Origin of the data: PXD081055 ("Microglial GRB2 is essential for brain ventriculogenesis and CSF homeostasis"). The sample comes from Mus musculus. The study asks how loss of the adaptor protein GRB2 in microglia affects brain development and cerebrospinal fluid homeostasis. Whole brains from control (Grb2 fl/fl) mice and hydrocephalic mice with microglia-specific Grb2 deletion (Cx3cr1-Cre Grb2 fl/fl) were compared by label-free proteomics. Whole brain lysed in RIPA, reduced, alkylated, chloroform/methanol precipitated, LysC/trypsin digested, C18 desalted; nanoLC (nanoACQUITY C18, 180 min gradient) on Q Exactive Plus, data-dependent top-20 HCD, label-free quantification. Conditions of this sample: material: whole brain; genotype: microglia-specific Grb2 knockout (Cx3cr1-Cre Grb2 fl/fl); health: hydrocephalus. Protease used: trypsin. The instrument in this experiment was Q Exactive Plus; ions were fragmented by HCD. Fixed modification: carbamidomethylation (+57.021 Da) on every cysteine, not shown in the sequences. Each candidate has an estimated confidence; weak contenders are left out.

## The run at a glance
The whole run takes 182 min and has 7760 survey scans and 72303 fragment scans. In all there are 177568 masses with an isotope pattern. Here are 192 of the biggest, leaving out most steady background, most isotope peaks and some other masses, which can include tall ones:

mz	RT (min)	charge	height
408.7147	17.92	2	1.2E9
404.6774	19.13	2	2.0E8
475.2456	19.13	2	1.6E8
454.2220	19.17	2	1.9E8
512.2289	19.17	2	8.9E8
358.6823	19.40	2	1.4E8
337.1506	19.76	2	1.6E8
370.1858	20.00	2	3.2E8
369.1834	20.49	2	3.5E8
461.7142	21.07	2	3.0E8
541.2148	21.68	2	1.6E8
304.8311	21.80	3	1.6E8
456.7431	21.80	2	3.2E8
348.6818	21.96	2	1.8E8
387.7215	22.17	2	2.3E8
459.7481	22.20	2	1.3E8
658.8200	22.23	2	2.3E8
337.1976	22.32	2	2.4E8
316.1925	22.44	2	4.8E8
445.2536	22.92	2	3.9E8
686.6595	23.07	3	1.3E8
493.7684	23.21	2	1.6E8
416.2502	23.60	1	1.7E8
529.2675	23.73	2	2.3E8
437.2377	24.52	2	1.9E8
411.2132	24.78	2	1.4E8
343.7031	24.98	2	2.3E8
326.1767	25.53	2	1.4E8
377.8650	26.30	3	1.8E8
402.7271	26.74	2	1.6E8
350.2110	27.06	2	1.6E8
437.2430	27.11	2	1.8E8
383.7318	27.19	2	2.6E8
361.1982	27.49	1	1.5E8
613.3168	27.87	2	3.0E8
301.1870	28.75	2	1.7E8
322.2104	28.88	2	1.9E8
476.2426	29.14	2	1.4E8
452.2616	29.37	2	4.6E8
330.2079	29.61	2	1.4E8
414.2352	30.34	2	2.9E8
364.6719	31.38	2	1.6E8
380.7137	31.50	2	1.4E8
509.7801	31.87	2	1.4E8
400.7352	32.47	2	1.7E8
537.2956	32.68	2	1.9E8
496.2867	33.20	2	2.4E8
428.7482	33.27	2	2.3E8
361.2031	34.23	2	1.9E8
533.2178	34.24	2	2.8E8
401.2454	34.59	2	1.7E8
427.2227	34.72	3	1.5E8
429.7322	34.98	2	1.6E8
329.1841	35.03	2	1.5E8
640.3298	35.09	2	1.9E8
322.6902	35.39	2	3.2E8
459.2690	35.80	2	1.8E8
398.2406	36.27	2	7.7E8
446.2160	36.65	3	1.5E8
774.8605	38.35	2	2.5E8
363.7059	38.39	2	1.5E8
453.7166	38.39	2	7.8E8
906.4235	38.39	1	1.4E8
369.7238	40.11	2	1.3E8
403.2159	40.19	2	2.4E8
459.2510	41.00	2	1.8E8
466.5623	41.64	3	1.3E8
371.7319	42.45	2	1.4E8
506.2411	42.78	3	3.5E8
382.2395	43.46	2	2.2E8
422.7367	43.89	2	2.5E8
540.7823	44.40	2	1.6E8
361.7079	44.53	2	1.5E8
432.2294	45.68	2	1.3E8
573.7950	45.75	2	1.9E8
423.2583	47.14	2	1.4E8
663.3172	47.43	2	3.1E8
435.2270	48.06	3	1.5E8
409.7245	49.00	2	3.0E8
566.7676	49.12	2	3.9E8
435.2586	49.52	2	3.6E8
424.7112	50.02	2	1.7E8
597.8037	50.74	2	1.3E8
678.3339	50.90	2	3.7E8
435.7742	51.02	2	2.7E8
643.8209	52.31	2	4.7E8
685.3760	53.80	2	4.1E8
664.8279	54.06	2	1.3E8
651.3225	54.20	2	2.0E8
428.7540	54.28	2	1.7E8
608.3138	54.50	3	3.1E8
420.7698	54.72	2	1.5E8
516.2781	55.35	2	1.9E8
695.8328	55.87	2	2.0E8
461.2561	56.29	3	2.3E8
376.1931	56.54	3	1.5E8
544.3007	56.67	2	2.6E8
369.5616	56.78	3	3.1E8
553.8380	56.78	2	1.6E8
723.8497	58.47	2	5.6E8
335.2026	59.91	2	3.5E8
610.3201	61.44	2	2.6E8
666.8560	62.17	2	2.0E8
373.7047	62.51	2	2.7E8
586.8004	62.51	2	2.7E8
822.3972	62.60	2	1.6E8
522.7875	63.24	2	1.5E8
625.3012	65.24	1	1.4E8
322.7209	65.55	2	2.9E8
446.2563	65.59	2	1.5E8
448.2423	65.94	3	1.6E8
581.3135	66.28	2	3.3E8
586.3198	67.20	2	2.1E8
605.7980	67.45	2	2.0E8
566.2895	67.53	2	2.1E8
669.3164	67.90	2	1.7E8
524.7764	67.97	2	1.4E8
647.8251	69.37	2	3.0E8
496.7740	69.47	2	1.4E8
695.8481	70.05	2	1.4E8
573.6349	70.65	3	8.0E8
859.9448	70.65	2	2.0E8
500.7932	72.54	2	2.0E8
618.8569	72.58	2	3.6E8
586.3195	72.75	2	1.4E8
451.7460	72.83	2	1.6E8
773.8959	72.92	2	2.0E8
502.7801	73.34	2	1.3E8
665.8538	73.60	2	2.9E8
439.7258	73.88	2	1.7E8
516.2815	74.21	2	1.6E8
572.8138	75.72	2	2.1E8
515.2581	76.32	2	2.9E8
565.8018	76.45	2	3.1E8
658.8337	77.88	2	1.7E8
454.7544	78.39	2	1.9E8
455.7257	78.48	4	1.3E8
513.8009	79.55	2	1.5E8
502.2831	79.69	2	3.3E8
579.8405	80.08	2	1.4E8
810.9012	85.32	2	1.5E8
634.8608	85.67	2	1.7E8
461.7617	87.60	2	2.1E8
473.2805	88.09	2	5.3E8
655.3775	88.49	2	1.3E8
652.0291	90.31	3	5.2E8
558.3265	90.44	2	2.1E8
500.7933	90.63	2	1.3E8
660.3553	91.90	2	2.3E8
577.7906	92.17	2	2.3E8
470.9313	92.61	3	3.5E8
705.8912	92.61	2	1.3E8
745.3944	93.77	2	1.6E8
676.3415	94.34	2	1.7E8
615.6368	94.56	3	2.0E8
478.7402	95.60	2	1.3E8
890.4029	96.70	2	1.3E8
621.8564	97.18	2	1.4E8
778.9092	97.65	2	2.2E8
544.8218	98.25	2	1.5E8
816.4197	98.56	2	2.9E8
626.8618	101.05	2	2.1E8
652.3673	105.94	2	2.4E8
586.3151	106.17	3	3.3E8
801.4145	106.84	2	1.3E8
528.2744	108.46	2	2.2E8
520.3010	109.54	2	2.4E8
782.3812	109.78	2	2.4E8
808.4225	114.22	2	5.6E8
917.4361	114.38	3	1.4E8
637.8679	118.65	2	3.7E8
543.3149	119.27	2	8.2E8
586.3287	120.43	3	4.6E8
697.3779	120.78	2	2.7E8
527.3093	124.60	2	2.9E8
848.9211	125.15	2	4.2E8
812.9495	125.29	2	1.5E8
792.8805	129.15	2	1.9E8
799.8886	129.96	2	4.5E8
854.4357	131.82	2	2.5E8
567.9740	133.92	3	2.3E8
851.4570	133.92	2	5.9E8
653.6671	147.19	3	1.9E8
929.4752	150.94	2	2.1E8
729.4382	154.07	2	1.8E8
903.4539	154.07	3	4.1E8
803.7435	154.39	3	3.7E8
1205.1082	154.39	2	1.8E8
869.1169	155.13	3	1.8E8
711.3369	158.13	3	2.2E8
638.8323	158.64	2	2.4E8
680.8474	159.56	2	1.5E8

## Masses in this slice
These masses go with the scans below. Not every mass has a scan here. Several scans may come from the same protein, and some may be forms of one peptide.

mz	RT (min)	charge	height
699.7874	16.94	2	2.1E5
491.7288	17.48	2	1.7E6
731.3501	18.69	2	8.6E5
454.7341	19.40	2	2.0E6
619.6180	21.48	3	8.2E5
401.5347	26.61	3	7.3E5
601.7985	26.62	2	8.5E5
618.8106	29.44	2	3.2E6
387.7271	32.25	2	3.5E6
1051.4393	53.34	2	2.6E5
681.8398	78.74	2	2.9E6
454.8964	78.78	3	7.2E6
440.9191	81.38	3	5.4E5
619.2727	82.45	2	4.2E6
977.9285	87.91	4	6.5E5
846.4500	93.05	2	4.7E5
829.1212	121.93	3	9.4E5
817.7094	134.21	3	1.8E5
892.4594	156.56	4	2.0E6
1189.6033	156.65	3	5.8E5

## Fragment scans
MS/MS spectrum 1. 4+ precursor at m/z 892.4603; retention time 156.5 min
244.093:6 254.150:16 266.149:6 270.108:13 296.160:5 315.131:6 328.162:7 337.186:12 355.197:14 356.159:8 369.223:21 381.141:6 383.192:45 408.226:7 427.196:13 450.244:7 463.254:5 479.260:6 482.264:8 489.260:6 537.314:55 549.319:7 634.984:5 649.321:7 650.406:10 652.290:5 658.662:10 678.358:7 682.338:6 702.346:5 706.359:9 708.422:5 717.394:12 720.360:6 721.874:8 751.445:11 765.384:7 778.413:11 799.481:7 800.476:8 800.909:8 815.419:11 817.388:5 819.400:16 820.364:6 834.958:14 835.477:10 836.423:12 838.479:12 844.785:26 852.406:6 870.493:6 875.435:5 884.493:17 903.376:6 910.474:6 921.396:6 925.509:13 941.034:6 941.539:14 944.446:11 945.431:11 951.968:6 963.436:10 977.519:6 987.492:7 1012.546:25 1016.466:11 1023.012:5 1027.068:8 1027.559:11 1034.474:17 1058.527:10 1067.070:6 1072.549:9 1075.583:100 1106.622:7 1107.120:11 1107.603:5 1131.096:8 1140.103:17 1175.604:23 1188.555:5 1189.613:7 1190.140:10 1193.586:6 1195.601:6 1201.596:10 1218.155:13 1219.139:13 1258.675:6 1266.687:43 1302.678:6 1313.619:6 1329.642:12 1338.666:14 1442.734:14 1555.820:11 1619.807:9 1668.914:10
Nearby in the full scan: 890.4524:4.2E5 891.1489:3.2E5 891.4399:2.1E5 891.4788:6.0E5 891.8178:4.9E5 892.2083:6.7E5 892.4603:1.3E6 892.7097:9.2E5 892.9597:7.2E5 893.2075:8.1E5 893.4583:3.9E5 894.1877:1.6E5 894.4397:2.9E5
Annotated peaks:
369.223 → y3
537.314 → y5
751.445 → y7
838.479 → y8
925.509 → y9
463.254 → y9^2
1012.546 → y10
1175.604 → y11
1338.666 → y12
819.400 → b16^2
951.968 → b19^2
987.492 → b20^2
1023.012 → b21^2
1058.527 → b22^2
356.159 → b3-18
427.196 → b4-18
266.149 → internal APP
337.186 → internal APPA
355.197 → internal PSLG
408.226 → internal PPAAA
479.260 → internal PPAAAA
Hits:
  EPFAPSLGSAFHLPDAPPAAAALYYSSSTLPAPPR, very likely
Protein: Catenin delta-2 (Ctnnd2, O35927)
Likely co-fragmented peptide: ITFTGEADQAPGVEPGDIVLLLQEKEHEVFQR/4 at m/z 892.21, with y3 450.244, b6 649.321, y5 678.358, b7 720.360, y6 815.419, b9 963.436, b10 1034.474, y8 1072.549, b12 1188.555, y9 1201.596, y11 1442.734, y12 1555.820, y13 1668.914

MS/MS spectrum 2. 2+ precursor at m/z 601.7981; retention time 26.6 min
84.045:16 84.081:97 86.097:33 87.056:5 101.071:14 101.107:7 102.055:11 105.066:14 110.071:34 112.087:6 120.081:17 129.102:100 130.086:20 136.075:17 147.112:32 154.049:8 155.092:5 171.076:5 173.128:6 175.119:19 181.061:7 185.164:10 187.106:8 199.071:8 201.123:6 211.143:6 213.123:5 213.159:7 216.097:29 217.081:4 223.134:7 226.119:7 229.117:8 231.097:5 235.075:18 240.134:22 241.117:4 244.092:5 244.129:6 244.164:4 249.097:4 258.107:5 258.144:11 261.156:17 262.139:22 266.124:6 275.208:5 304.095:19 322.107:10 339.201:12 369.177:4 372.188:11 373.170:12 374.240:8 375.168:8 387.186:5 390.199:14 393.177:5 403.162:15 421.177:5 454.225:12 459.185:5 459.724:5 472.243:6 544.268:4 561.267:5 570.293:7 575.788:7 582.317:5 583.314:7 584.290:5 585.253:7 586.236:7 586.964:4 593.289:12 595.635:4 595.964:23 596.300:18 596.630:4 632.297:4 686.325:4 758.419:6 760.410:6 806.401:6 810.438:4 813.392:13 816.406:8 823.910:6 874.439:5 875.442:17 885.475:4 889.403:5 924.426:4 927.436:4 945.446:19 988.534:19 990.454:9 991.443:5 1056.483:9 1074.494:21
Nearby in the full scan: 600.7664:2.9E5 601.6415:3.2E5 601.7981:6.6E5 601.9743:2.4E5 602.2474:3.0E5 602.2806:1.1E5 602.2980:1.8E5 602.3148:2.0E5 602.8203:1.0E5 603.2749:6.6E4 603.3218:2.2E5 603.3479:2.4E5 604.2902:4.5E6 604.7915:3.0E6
Annotated peaks:
147.112 → y1
262.139 → y2
390.199 → y3
816.406 → y7
945.446 → y8
1074.494 → y9
258.144 → b2
387.186 → b3
813.392 → b7
1056.483 → b9
129.102 → y1-18
130.086 → y1-17
244.129 → y2-18
372.188 → y3-18
373.170 → y3-17
582.317 → y5-18
927.436 → y8-18
240.134 → b2-18
241.117 → b2-17
369.177 → b3-18
585.253 → b5-18
586.236 → b5-17
924.426 → b8-17
101.107 → a1
593.289 → p-17^2
339.201 → internal PLQ
454.225 → internal DPLQ
84.045 → Imm-E-18
84.081 → Imm-K-17
86.097 → Imm-L/I
101.071 → Imm-Q
102.055 → Imm-E
Hits:
  KEETDPLQDK, near certain
Protein: Protein FAM210A (Fam210a, Q8BGY7)

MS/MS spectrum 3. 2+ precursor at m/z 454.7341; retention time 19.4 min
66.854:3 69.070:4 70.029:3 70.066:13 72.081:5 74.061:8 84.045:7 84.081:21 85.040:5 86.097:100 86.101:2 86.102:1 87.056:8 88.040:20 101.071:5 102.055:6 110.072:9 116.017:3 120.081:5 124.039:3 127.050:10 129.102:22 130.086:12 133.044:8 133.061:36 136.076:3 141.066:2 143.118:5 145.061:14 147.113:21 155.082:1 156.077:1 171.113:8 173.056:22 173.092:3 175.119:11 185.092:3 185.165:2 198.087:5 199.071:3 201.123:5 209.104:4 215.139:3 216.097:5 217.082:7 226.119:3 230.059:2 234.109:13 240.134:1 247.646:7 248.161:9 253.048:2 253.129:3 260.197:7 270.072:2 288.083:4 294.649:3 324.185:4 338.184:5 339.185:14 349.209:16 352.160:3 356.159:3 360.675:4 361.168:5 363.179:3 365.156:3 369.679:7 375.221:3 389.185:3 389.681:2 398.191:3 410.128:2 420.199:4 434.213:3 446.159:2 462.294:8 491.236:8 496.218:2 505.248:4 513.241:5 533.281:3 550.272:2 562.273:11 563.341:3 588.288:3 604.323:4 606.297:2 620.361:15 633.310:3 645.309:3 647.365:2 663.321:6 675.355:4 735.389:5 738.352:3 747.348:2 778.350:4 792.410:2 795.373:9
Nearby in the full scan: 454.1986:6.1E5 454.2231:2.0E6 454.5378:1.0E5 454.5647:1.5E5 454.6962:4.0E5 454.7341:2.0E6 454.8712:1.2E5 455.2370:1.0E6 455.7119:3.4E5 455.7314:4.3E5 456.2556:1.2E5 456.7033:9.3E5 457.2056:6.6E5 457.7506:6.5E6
Annotated peaks:
133.061 → y1
234.109 → y2
513.241 → y5
738.352 → y7
369.679 → y7^2
795.373 → y8
398.191 → y8^2
171.113 → b2
533.281 → b5
604.323 → b6
675.355 → b7
338.184 → b7^2
216.097 → y2-18
217.082 → y2-17
496.218 → y5-17
360.675 → y7-18^2
361.168 → y7-17^2
778.350 → y8-17
389.185 → y8-18^2
389.681 → y8-17^2
143.118 → a2
647.365 → a7
363.179 → internal PQH
420.199 → internal GPQH
434.213 → internal PQHA
505.248 → internal PQHAA
606.297 → internal PQHAAT
70.066 → Imm-P
74.061 → Imm-T
84.045 → Imm-Q-17
86.097 → Imm-L/I
87.056 → Imm-N
101.071 → Imm-Q
110.072 → Imm-H
Hits:
  IGPQHAATN, near certain
Protein: Ras-related protein Rab-2A (Rab2a, P53994)

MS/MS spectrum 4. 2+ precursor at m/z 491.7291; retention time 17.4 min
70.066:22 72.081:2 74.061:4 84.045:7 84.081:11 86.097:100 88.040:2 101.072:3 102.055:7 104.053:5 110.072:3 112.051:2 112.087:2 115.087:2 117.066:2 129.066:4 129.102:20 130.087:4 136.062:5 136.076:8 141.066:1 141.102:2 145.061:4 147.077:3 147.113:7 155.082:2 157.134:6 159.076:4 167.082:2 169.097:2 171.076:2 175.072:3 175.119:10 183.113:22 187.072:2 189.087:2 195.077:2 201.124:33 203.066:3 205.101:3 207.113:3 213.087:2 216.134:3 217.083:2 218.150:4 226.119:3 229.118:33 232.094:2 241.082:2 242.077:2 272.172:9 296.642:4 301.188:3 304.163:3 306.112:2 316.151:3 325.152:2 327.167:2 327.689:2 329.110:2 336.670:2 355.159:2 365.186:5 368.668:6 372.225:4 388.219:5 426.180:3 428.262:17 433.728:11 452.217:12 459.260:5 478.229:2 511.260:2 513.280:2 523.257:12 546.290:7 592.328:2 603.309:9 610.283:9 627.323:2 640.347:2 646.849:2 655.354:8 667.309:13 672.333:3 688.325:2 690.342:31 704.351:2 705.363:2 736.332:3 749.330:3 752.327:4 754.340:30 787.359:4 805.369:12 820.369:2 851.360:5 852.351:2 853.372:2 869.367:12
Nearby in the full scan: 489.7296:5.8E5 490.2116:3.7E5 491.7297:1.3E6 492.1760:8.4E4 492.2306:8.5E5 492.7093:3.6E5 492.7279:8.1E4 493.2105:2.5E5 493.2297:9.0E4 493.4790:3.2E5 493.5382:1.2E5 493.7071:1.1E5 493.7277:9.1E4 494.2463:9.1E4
Annotated peaks:
147.113 → y1
218.150 → y2
365.186 → y3
452.217 → y4
523.257 → y5
610.283 → y6
667.309 → y7
754.340 → y8
869.367 → y9
229.118 → b2
316.151 → b3
129.102 → y1-18
130.087 → y1-17
301.188 → y3-64
388.219 → y4-64
459.260 → y5-64
546.290 → y6-64
296.642 → y6-18^2
603.309 → y7-64
325.152 → y7-18^2
690.342 → y8-64
736.332 → y8-18
368.668 → y8-18^2
805.369 → y9-64
851.360 → y9-18
426.180 → y9-18^2
355.159 → b4-18
201.124 → a2
117.066 → internal SG-28
141.066 → internal SA-18
145.061 → internal SG
159.076 → internal SA
175.072 → internal DS-28
203.066 → internal DS
232.094 → internal SGS
306.112 → internal ASM(+15.99)
84.081 → Imm-K-17
86.097 → Imm-L/I
88.040 → Imm-D
104.053 → Imm-M
Hits:
  LDSGSASM(+15.99)AK, near certain
Protein: Long-chain specific acyl-CoA dehydrogenase, mitochondrial (Acadl, P51174)

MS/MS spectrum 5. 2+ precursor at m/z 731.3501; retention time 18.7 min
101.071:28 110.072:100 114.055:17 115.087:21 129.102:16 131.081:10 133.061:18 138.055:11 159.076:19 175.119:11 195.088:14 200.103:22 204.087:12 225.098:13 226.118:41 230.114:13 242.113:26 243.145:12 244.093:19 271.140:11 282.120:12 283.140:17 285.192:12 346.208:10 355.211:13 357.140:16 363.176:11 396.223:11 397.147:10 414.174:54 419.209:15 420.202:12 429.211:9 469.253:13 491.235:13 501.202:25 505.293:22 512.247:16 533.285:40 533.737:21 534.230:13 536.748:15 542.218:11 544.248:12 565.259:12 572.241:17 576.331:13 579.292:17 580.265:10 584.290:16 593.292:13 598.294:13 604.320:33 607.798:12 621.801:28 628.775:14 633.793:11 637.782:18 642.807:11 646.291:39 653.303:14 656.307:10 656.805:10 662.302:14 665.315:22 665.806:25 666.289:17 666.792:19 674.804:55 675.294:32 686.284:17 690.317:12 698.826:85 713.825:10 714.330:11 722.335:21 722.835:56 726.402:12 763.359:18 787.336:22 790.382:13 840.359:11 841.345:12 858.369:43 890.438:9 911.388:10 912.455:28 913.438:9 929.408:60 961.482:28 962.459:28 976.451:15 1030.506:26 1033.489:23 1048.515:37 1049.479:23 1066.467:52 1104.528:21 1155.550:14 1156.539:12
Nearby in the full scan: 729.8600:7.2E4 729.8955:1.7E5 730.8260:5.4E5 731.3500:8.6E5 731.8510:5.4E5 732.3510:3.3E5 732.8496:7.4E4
Relative to scan 3, the neutral mass is about 553.23 Da heavier. Shared peaks include that scan's b5, b6 and y1. Shifted by that mass, divided by the ion's charge: scan 3's y2 to 787.336 (y8 here), y5 to 1066.467 (y11 here), y7^2 to 646.291 (y13^2 here), y8^2 to 674.804 (y14^2 here).
Annotated peaks:
133.061 → y1
414.174 → y4
501.202 → y5
572.241 → y6
686.284 → y7
787.336 → y8
858.369 → y9
929.408 → y10
1066.467 → y11
533.737 → y11^2
646.291 → y13^2
674.804 → y14^2
396.223 → b4
533.285 → b5
604.320 → b6
890.438 → b9
961.482 → b10
1048.515 → b11
593.292 → b12^2
621.801 → b13^2
665.315 → b14^2
397.147 → y4-17
840.359 → y9-18
841.345 → y9-17
911.388 → y10-18
637.782 → y13-17^2
666.289 → y14-17^2
1030.506 → b11-18
584.290 → b12-18^2
656.307 → b14-18^2
656.805 → b14-17^2
722.335 → p-18^2
722.835 → p-17^2
131.081 → internal AS-28
159.076 → internal AS
195.088 → internal HG
225.098 → internal SH
226.118 → internal PQ
282.120 → internal SHG
283.140 → internal GPQ
363.176 → internal PQH
101.071 → Imm-Q
110.072 → Imm-H
666.792 → y14-17^2 M+1
Hits:
  IGPQHAATNASHGSN, very likely
Protein: Ras-related protein Rab-2A (Rab2a, P53994)

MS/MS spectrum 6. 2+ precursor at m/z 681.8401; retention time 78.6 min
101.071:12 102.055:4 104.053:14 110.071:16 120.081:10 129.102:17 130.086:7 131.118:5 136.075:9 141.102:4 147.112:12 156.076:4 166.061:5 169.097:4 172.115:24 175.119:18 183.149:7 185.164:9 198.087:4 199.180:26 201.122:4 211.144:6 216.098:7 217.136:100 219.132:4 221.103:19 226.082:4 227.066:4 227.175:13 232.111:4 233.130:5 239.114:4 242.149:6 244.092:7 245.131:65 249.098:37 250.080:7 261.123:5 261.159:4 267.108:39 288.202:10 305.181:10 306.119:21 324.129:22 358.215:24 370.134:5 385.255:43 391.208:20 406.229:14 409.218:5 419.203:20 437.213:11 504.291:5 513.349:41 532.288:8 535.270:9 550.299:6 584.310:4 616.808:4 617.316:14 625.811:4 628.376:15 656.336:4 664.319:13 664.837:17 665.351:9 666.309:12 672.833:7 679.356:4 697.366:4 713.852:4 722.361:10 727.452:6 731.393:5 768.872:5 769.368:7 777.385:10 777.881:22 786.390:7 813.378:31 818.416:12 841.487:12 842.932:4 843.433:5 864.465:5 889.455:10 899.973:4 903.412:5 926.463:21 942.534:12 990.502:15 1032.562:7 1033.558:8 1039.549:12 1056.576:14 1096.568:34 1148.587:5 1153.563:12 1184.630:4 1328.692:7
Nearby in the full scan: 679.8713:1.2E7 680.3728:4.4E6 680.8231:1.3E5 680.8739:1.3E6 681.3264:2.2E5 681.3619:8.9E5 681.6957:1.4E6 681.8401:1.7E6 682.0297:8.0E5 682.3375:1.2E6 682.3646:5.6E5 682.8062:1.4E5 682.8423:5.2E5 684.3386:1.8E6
Annotated peaks:
147.112 → y1
305.181 → y3
406.229 → y4
535.270 → y5
666.309 → y6
813.378 → y7
926.463 → y8
1039.549 → y9
1096.568 → y10
617.316 → y11^2
267.108 → b2
324.129 → b3
437.213 → b4
550.299 → b5
697.366 → b6
129.102 → y1-18
130.086 → y1-17
201.122 → y2-17
249.098 → b2-18
306.119 → b3-18
419.203 → b4-18
532.288 → b5-18
679.356 → b6-18
102.055 → a1
239.114 → a2
409.218 → a4
672.833 → p-18^2
104.053 → Imm-M
110.071 → Imm-H
120.081 → Imm-F
Hits:
  EHGLIFMETSAK, near certain
Protein: Ras-related protein Rab-2A (Rab2a, P53994) (or a close relative)
Likely co-fragmented peptide: MILIQDGSQNTNVDKPLR/3 at m/z 681.36, with y1 175.119, b2 245.131, y2 288.202, b3 358.215, y3 385.255, y4 513.349, y5 628.376, y7 841.487, y8 942.534, y9 1056.576, y10 1184.630, y12 1328.692

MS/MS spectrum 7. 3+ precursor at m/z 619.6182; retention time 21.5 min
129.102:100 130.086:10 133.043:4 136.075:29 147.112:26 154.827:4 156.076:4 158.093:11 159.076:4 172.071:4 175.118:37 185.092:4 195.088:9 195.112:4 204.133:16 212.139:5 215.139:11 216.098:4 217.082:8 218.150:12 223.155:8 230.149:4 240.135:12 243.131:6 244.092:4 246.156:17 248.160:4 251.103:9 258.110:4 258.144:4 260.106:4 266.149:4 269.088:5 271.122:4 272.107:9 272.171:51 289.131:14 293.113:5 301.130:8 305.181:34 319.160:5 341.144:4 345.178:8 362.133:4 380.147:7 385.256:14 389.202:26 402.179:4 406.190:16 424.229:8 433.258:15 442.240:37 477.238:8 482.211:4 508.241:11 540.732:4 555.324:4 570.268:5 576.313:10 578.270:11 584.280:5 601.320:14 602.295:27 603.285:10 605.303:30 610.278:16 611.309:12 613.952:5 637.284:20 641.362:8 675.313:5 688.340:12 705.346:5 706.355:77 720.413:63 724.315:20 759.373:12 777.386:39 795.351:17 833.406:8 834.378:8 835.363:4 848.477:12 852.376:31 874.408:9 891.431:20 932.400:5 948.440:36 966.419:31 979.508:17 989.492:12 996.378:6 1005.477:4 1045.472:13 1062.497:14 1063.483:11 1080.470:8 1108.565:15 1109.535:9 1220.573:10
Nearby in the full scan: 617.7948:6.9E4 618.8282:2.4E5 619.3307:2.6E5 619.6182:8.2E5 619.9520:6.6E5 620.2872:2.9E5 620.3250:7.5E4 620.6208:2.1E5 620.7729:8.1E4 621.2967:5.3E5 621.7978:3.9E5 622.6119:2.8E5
Annotated peaks:
147.112 → y1
248.160 → y2
305.181 → y3
442.240 → y4
605.303 → y5
706.355 → y6
777.386 → y7
389.202 → y7^2
891.431 → y8
1005.477 → y9
1062.497 → y10
1220.573 → y12
675.313 → y13^2
230.149 → b2
345.178 → b3
508.241 → b4
637.284 → b5
724.315 → b6
795.351 → b7
852.376 → b8
966.419 → b9
1080.470 → b10
540.732 → b10^2
129.102 → y1-18
130.086 → y1-17
424.229 → y4-18
688.340 → y6-18
759.373 → y7-18
874.408 → y8-17
1045.472 → y10-17
212.139 → b2-18
613.952 → p-17^3
159.076 → internal SA
172.071 → internal GN
195.088 → internal HG
216.098 → internal SAG
217.082 → internal TD
293.113 → internal YE
301.130 → internal YH
362.133 → internal TDY-18
380.147 → internal TDY
402.179 → internal TYH
136.075 → Imm-Y
Hits:
  KTDYESAGNNATYHGTK, near certain
Protein: Catenin delta-2 (Ctnnd2, O35927)

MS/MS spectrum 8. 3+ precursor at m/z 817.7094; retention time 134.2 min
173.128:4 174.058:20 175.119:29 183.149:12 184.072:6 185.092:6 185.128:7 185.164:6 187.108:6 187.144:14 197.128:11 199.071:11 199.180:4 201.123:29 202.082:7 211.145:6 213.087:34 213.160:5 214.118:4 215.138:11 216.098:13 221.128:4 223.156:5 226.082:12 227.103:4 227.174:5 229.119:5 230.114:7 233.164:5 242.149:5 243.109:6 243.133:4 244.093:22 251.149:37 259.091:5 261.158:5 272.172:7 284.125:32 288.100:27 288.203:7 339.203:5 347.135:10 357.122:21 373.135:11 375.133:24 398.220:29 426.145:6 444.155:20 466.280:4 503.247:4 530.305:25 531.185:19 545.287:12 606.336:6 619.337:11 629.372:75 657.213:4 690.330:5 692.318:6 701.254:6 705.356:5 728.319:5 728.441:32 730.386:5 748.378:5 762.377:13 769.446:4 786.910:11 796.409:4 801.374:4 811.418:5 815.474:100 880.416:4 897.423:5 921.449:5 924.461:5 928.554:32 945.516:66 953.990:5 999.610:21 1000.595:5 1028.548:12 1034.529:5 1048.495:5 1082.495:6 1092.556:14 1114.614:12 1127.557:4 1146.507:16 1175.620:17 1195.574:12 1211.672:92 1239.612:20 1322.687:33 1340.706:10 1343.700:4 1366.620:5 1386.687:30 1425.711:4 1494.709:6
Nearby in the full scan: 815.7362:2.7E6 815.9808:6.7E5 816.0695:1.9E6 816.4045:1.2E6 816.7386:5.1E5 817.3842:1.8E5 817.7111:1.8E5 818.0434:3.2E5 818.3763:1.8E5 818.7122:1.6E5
Annotated peaks:
175.119 → y1
288.203 → y2
530.305 → y4
629.372 → y5
728.441 → y6
815.474 → y7
928.554 → y8
1114.614 → y10
1211.672 → y11
606.336 → y11^2
1340.706 → y12
174.058 → b1
288.100 → b2
375.133 → b3
1322.687 → y12-18
357.122 → b3-18
444.155 → b4-18
531.185 → b5-18
347.135 → a3
173.128 → internal LS-28
184.072 → internal NS-18
185.092 → internal PD-28
185.128 → internal AL
187.108 → internal SV
201.123 → internal LS
202.082 → internal NS
213.087 → internal PD
214.118 → internal VN
216.098 → internal NE-28
226.082 → internal NE-18
227.103 → internal EP
242.149 → internal QL
243.109 → internal NQ
244.093 → internal NE
259.091 → internal EE
284.125 → internal PDA
373.135 → internal NEE
Hits:
  (+42.01)-MNSSSSTMNEEPDALSVVNQLR, near certain
Protein: Armadillo repeat-containing protein 1 (Armc1, Q9D7A8)

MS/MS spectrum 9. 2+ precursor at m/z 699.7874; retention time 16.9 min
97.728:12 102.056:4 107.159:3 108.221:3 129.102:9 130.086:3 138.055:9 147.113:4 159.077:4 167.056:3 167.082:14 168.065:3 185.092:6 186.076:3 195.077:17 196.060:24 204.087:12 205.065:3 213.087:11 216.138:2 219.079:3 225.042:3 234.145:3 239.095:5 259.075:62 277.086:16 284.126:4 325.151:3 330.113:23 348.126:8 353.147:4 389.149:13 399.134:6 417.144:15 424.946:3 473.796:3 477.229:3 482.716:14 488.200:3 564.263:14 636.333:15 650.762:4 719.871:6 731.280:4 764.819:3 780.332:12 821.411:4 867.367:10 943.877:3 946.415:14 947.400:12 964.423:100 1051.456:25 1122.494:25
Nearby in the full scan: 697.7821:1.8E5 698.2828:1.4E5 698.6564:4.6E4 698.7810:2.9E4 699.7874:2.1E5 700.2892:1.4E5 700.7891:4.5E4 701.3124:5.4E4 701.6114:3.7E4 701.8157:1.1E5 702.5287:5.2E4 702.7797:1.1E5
Annotated peaks:
147.113 → y1
234.145 → y2
477.229 → y4
564.263 → y5
780.332 → y7
867.367 → y8
964.423 → y9
482.716 → y9^2
1051.456 → y10
1122.494 → y11
277.086 → b2
348.126 → b3
129.102 → y1-18
130.086 → y1-17
216.138 → y2-18
946.415 → y9-18
947.400 → y9-17
213.087 → b2-64
259.075 → b2-18
284.126 → b3-64
330.113 → b3-18
417.144 → b4-18
102.056 → a1
159.077 → internal AS
167.082 → internal SP-18
185.092 → internal SP
219.079 → internal M(+15.99)A
488.200 → internal PSSES
Hits:
  EM(+15.99)ASPSSESNESK, near certain
Protein: SEC23-interacting protein (Sec23ip, Q6NZC7)

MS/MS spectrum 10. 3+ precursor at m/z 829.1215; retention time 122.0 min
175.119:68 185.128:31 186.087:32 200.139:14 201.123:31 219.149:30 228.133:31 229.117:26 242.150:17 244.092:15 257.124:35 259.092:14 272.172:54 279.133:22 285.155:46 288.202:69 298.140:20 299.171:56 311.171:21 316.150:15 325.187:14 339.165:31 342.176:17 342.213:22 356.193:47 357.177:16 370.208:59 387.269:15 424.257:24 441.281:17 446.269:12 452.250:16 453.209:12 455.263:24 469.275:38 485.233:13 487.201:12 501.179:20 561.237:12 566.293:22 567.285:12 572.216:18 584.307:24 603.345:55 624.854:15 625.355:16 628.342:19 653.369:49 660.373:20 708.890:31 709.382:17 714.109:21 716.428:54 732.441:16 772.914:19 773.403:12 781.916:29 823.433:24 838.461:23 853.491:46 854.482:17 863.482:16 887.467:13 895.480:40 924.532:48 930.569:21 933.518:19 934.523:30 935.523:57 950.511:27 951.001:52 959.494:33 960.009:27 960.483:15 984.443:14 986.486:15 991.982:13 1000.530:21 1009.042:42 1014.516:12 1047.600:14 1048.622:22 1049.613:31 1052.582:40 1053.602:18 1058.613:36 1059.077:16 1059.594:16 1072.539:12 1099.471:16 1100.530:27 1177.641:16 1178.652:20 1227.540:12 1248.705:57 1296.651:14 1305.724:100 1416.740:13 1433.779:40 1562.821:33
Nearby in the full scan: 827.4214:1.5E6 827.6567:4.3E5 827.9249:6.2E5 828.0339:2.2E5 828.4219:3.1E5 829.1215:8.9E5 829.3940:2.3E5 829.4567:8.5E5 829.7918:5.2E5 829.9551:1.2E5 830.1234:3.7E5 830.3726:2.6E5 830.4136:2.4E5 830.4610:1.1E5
Annotated peaks:
175.119 → y1
288.202 → y2
387.269 → y3
603.345 → y5
716.428 → y6
853.491 → y7
924.532 → y8
1248.705 → y11
624.854 → y11^2
1305.724 → y12
653.369 → y12^2
1562.821 → y14
781.916 → y14^2
838.461 → y15^2
895.480 → y16^2
1009.042 → y18^2
185.128 → b2
299.171 → b3
370.208 → b4
469.275 → b5
1052.582 → b10
1433.779 → b14
708.890 → y13-17^2
772.914 → y14-18^2
773.403 → y14-17^2
950.511 → y17-18^2
951.001 → y17-17^2
1000.530 → y18-17^2
1177.641 → y22-18^2
452.250 → b5-17
1416.740 → b14-17
342.213 → a4
441.281 → a5
186.087 → internal AN
200.139 → internal VQ-28
201.123 → internal IS
228.133 → internal VQ
229.117 → internal EV
257.124 → internal ANA
285.155 → internal NAV
298.140 → internal SEV-18
316.150 → internal SEV
325.187 → internal PVQ
339.165 → internal NLE-18
342.176 → internal VQN
356.193 → internal QNL
357.177 → internal NLE
455.263 → internal VQNL
485.233 → internal QNLE
625.355 → y11^2 M+1
Hits:
  IANAVVQNLEQGPVQAHISEVIR, near certain
Protein: Serine/threonine-protein phosphatase 6 regulatory subunit 2 (Ppp6r2, Q8R3Q2)

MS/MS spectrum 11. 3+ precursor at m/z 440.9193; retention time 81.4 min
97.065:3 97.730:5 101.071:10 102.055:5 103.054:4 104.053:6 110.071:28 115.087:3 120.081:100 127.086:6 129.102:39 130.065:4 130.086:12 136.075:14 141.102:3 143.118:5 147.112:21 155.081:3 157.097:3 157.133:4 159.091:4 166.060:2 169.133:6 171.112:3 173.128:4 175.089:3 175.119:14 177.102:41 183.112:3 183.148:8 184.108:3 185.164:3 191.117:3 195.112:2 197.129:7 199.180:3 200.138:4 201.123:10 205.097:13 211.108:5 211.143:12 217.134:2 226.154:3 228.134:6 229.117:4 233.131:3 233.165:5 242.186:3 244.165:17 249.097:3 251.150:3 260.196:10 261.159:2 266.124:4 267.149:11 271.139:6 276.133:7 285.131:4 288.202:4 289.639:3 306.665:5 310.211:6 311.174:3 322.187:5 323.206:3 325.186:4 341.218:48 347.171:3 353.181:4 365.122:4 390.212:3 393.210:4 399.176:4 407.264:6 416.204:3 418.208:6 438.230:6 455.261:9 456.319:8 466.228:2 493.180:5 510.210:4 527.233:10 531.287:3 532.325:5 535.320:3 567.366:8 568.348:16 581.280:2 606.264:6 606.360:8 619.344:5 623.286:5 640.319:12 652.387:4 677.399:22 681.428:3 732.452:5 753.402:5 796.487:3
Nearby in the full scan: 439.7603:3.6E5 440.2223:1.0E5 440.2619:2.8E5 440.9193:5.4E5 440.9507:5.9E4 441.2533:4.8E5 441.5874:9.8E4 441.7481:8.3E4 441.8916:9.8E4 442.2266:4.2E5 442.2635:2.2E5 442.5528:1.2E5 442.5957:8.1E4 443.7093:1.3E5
Annotated peaks:
147.112 → y1
244.165 → y2
341.218 → y3
171.112 → y3^2
455.261 → y4
228.134 → y4^2
568.348 → y5
681.428 → y6
399.176 → b3
527.233 → b4
640.319 → b5
753.402 → b6
129.102 → y1-18
130.086 → y1-17
226.154 → y2-18
323.206 → y3-18
438.230 → y4-17
510.210 → b4-17
623.286 → b5-17
325.186 → internal LNP
101.071 → Imm-Q
110.071 → Imm-H
120.081 → Imm-F
Hits:
  NFHQLLLNPPK, near certain
Protein: Serine/threonine-protein phosphatase 6 regulatory subunit 2 (Ppp6r2, Q8R3Q2)

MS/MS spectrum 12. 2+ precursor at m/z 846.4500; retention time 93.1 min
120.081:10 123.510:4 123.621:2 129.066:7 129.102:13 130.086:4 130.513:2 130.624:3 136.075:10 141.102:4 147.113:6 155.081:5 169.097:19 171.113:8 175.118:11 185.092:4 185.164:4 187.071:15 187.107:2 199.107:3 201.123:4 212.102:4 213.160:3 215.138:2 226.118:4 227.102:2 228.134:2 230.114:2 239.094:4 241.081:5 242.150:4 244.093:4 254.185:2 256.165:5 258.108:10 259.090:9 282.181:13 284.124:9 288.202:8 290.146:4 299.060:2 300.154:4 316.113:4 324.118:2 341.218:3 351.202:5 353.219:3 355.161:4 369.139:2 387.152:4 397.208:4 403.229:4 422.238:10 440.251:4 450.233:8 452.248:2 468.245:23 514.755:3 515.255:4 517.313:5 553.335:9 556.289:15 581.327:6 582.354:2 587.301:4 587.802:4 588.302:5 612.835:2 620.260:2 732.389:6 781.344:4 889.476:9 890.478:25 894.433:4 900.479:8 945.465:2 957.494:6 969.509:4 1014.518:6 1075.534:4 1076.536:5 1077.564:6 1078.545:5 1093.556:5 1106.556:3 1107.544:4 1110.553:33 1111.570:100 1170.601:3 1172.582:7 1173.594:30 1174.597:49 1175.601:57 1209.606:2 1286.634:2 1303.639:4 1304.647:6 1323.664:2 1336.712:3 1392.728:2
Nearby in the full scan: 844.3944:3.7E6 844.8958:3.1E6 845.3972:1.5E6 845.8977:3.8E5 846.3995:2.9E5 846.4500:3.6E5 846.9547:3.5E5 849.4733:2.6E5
Annotated peaks:
147.113 → y1
732.389 → y8
900.479 → y10
957.494 → y11
1014.518 → y12
1111.570 → y13
556.289 → y13^2
612.835 → y14^2
187.071 → b2
300.154 → b3
397.208 → b4
468.245 → b5
581.327 → b6
889.476 → b10
1175.601 → b14
129.102 → y1-18
130.086 → y1-17
201.123 → y2-17
1093.556 → y13-18
450.233 → b5-18
440.251 → a5
553.335 → a6
212.102 → internal PGG
226.118 → internal GPA
282.181 → internal LPA
Hits:
  ADLPALPGGPAGGTGELAK, near certain
Protein: Endonuclease G, mitochondrial (Endog, O08600)

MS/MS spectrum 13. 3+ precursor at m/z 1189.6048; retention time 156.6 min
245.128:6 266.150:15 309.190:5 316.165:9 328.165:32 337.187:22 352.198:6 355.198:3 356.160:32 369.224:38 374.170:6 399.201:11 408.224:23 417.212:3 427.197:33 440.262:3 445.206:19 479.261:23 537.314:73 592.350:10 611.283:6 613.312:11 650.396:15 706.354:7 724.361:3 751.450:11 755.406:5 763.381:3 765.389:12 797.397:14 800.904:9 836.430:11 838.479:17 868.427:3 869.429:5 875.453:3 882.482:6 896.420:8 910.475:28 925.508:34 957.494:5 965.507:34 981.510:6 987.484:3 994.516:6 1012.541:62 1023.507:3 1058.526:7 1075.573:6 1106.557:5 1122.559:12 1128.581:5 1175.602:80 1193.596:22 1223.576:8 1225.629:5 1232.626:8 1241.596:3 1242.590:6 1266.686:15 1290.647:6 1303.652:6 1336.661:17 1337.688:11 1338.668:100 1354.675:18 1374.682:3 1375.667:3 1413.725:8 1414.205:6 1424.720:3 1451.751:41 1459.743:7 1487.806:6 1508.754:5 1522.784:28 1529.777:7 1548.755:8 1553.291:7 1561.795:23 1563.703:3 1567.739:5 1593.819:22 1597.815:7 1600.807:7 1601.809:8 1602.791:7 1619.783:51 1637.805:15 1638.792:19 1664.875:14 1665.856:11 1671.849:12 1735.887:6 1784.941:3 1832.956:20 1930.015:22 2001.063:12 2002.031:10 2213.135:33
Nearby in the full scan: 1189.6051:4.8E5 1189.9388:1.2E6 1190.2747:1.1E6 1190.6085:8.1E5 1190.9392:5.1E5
Same neutral mass as scan 1, in a different charge state and at about the same time. Shared peaks include scan 1's y3, y5, y7, y8, y9, y10, y11 and y12.
Annotated peaks:
369.224 → y3
440.262 → y4
537.314 → y5
650.396 → y6
751.450 → y7
838.479 → y8
925.508 → y9
1012.541 → y10
1175.602 → y11
1338.668 → y12
1522.784 → y14
1593.819 → y15
1664.875 → y16
1735.887 → y17
1832.956 → y18
1930.015 → y19
965.507 → y19^2
2001.063 → y20
2213.135 → y22
1561.795 → y31^2
374.170 → b3
445.206 → b4
1241.596 → b12
1354.675 → b13
1451.751 → b14
1637.805 → b16
987.484 → b20^2
1058.526 → b22^2
352.198 → y3-17
994.516 → y10-18
1553.291 → y31-17^2
356.160 → b3-18
427.197 → b4-18
611.283 → b6-18
724.361 → b7-18
868.427 → b9-18
1223.576 → b12-18
1336.661 → b13-18
1548.755 → b15-18
1619.783 → b16-18
417.212 → a4
245.128 → internal PF
266.150 → internal APP
316.165 → internal PFA
337.187 → internal APPA
355.198 → internal PSLG
408.224 → internal PPAAA
479.261 → internal PPAAAA
Hits:
  EPFAPSLGSAFHLPDAPPAAAALYYSSSTLPAPPR, near certain
Protein: Catenin delta-2 (Ctnnd2, O35927)

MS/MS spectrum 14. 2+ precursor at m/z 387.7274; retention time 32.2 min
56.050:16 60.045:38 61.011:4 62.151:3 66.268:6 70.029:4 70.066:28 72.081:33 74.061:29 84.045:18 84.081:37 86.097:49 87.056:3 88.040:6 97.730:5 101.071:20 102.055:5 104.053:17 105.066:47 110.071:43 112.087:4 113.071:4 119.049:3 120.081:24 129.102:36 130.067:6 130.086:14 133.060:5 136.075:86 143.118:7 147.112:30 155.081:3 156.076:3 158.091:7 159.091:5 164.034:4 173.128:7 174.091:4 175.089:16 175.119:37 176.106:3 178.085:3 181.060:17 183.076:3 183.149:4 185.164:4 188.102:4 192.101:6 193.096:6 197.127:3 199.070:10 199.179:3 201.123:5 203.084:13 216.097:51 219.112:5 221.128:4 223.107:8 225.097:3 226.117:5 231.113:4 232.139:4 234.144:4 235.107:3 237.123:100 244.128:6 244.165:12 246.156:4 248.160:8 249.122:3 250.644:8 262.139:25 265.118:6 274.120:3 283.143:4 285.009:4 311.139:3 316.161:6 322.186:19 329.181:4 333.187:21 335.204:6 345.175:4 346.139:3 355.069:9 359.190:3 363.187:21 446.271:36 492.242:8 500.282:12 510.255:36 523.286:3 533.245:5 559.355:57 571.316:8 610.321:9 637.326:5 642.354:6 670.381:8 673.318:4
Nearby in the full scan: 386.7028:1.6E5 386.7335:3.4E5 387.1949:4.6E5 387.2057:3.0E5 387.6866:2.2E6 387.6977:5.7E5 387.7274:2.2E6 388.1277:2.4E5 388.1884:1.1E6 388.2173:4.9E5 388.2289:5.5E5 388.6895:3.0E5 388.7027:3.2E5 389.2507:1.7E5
Annotated peaks:
175.119 → y1
232.139 → y2
333.187 → y3
446.271 → y4
559.355 → y5
216.097 → b2
329.181 → b3
158.091 → y1-17
316.161 → y3-17
670.381 → y6-17
335.204 → y6-18^2
199.070 → b2-17
60.045 → a1
188.102 → a2
74.061 → Imm-T
84.045 → Imm-Q-17
86.097 → Imm-L/I
101.071 → Imm-Q
112.087 → Imm-R-17
Hits:
  SQLLTGR, likely
Protein: Arylsulfatase B (Arsb, P50429) (or a close relative), if the peptide is right
Likely co-fragmented peptide: MAAPIDR/2 at m/z 387.20, with b2 203.084, b3 274.120, y4 500.282, y5 571.316, y6 642.354

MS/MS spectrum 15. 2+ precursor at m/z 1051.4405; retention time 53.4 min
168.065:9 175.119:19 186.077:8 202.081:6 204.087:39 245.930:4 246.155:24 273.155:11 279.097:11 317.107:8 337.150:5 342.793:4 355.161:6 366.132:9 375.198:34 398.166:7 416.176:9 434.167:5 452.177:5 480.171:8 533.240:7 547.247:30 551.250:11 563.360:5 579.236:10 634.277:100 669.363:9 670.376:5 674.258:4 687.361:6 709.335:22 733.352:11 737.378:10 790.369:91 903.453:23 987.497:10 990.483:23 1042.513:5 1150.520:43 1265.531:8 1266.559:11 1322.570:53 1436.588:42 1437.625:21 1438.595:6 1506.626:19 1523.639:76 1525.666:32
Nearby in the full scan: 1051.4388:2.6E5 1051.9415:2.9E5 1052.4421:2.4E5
Annotated peaks:
175.119 → y1
246.155 → y2
375.198 → y3
547.247 → y5
634.277 → y6
733.352 → y7
790.369 → y8
903.453 → y9
990.483 → y10
1150.520 → y11
1265.531 → y12
1322.570 → y13
1436.588 → y14
1523.639 → y15
279.097 → b2
366.132 → b3
480.171 → b5
579.236 → b6
1506.626 → y15-17
452.177 → a5
202.081 → internal SN
317.107 → internal DSGG
Hits:
  YDSGGVSNGDCSLGVSGDEAR, near certain
Protein: Inactive phospholipase C-like protein 2 (Plcl2, Q8K394)

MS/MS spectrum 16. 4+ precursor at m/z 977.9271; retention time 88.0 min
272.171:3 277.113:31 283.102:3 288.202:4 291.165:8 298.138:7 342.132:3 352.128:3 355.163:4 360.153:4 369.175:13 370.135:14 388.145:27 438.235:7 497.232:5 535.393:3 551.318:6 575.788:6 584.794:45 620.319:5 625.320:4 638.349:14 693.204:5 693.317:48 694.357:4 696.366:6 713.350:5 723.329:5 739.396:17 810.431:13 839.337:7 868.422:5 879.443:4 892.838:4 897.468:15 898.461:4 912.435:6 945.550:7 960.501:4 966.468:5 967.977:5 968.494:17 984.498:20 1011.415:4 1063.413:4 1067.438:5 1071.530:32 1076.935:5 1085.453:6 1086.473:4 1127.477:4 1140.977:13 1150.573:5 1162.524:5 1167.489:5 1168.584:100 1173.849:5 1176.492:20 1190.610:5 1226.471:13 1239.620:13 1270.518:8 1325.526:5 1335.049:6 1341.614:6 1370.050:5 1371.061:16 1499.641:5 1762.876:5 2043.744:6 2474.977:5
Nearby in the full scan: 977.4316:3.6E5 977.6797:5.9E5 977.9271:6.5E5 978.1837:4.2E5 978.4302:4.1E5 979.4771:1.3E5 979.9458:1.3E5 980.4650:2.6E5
Annotated peaks:
291.165 → y3
438.235 → y4
551.318 → y5
638.349 → y6
739.396 → y7
810.431 → y8
897.468 → y9
984.498 → y10
1071.530 → y11
1168.584 → y12
584.794 → y12^2
1239.620 → y13
620.319 → y13^2
868.422 → y18^2
1173.849 → y33^3
388.145 → b4
1226.471 → b11
2043.744 → b18
1270.518 → b23^2
1370.050 → b25^2
1150.573 → y12-18
575.788 → y12-18^2
370.135 → b4-18
1325.526 → b24-18^2
360.153 → a4
298.138 → internal PAE
355.163 → internal QPE
369.175 → internal PAEA
497.232 → internal PAEAQ
Hits:
  DSGQPEDLSHCPMEEDSEKPAEAQAPSSSATSLFSGK at M+2, very likely
Protein: Double-stranded RNA-specific adenosine deaminase (Adar, Q99MU3)

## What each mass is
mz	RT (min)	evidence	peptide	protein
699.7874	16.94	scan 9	EM(+15.99)ASPSSESNESK	Sec23ip
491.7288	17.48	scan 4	LDSGSASM(+15.99)AK	Acadl
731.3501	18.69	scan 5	IGPQHAATNASHGSN	Rab2a
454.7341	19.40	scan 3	IGPQHAATN	Rab2a
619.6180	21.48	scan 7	KTDYESAGNNATYHGTK	Ctnnd2
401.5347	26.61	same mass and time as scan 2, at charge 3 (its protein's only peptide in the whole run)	KEETDPLQDK	Fam210a (rests on one peptide)
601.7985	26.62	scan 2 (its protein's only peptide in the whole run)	KEETDPLQDK	Fam210a (rests on one peptide)
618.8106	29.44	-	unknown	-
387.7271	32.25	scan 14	SQLLTGR (uncertain)	Arsb (or a close relative), if the peptide is right
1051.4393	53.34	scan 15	YDSGGVSNGDCSLGVSGDEAR	Plcl2
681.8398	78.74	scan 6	EHGLIFMETSAK	Rab2a (or a close relative)
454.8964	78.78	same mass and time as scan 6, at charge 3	EHGLIFMETSAK	Rab2a (or a close relative)
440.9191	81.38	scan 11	NFHQLLLNPPK	Ppp6r2
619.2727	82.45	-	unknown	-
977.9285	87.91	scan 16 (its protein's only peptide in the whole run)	DSGQPEDLSHCPMEEDSEKPAEAQAPSSSATSLFSGK at M+2	Adar (rests on one peptide)
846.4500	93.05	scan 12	ADLPALPGGPAGGTGELAK	Endog
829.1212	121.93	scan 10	IANAVVQNLEQGPVQAHISEVIR	Ppp6r2
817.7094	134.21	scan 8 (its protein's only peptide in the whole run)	(+42.01)-MNSSSSTMNEEPDALSVVNQLR	Armc1 (rests on one peptide)
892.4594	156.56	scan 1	EPFAPSLGSAFHLPDAPPAAAALYYSSSTLPAPPR	Ctnnd2
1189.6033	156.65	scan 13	EPFAPSLGSAFHLPDAPPAAAALYYSSSTLPAPPR	Ctnnd2

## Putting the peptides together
- Scans 1, 7 and 13: 2 peptides of Catenin delta-2 (Ctnnd2, O35927). These scans cover residues 227-261 and 1109-1125 of its 1247 residues.
- Scans 3, 5 and 6: 3 peptides of Ras-related protein Rab-2A (Rab2a, P53994). These scans cover residues 140-151 and 187-201 of its 212 residues. 1 of the peptides could also come from a close relative.
- Scans 10 and 11: 2 peptides of Serine/threonine-protein phosphatase 6 regulatory subunit 2 (Ppp6r2, Q8R3Q2). These scans cover residues 314-324 and 485-507 of its 923 residues.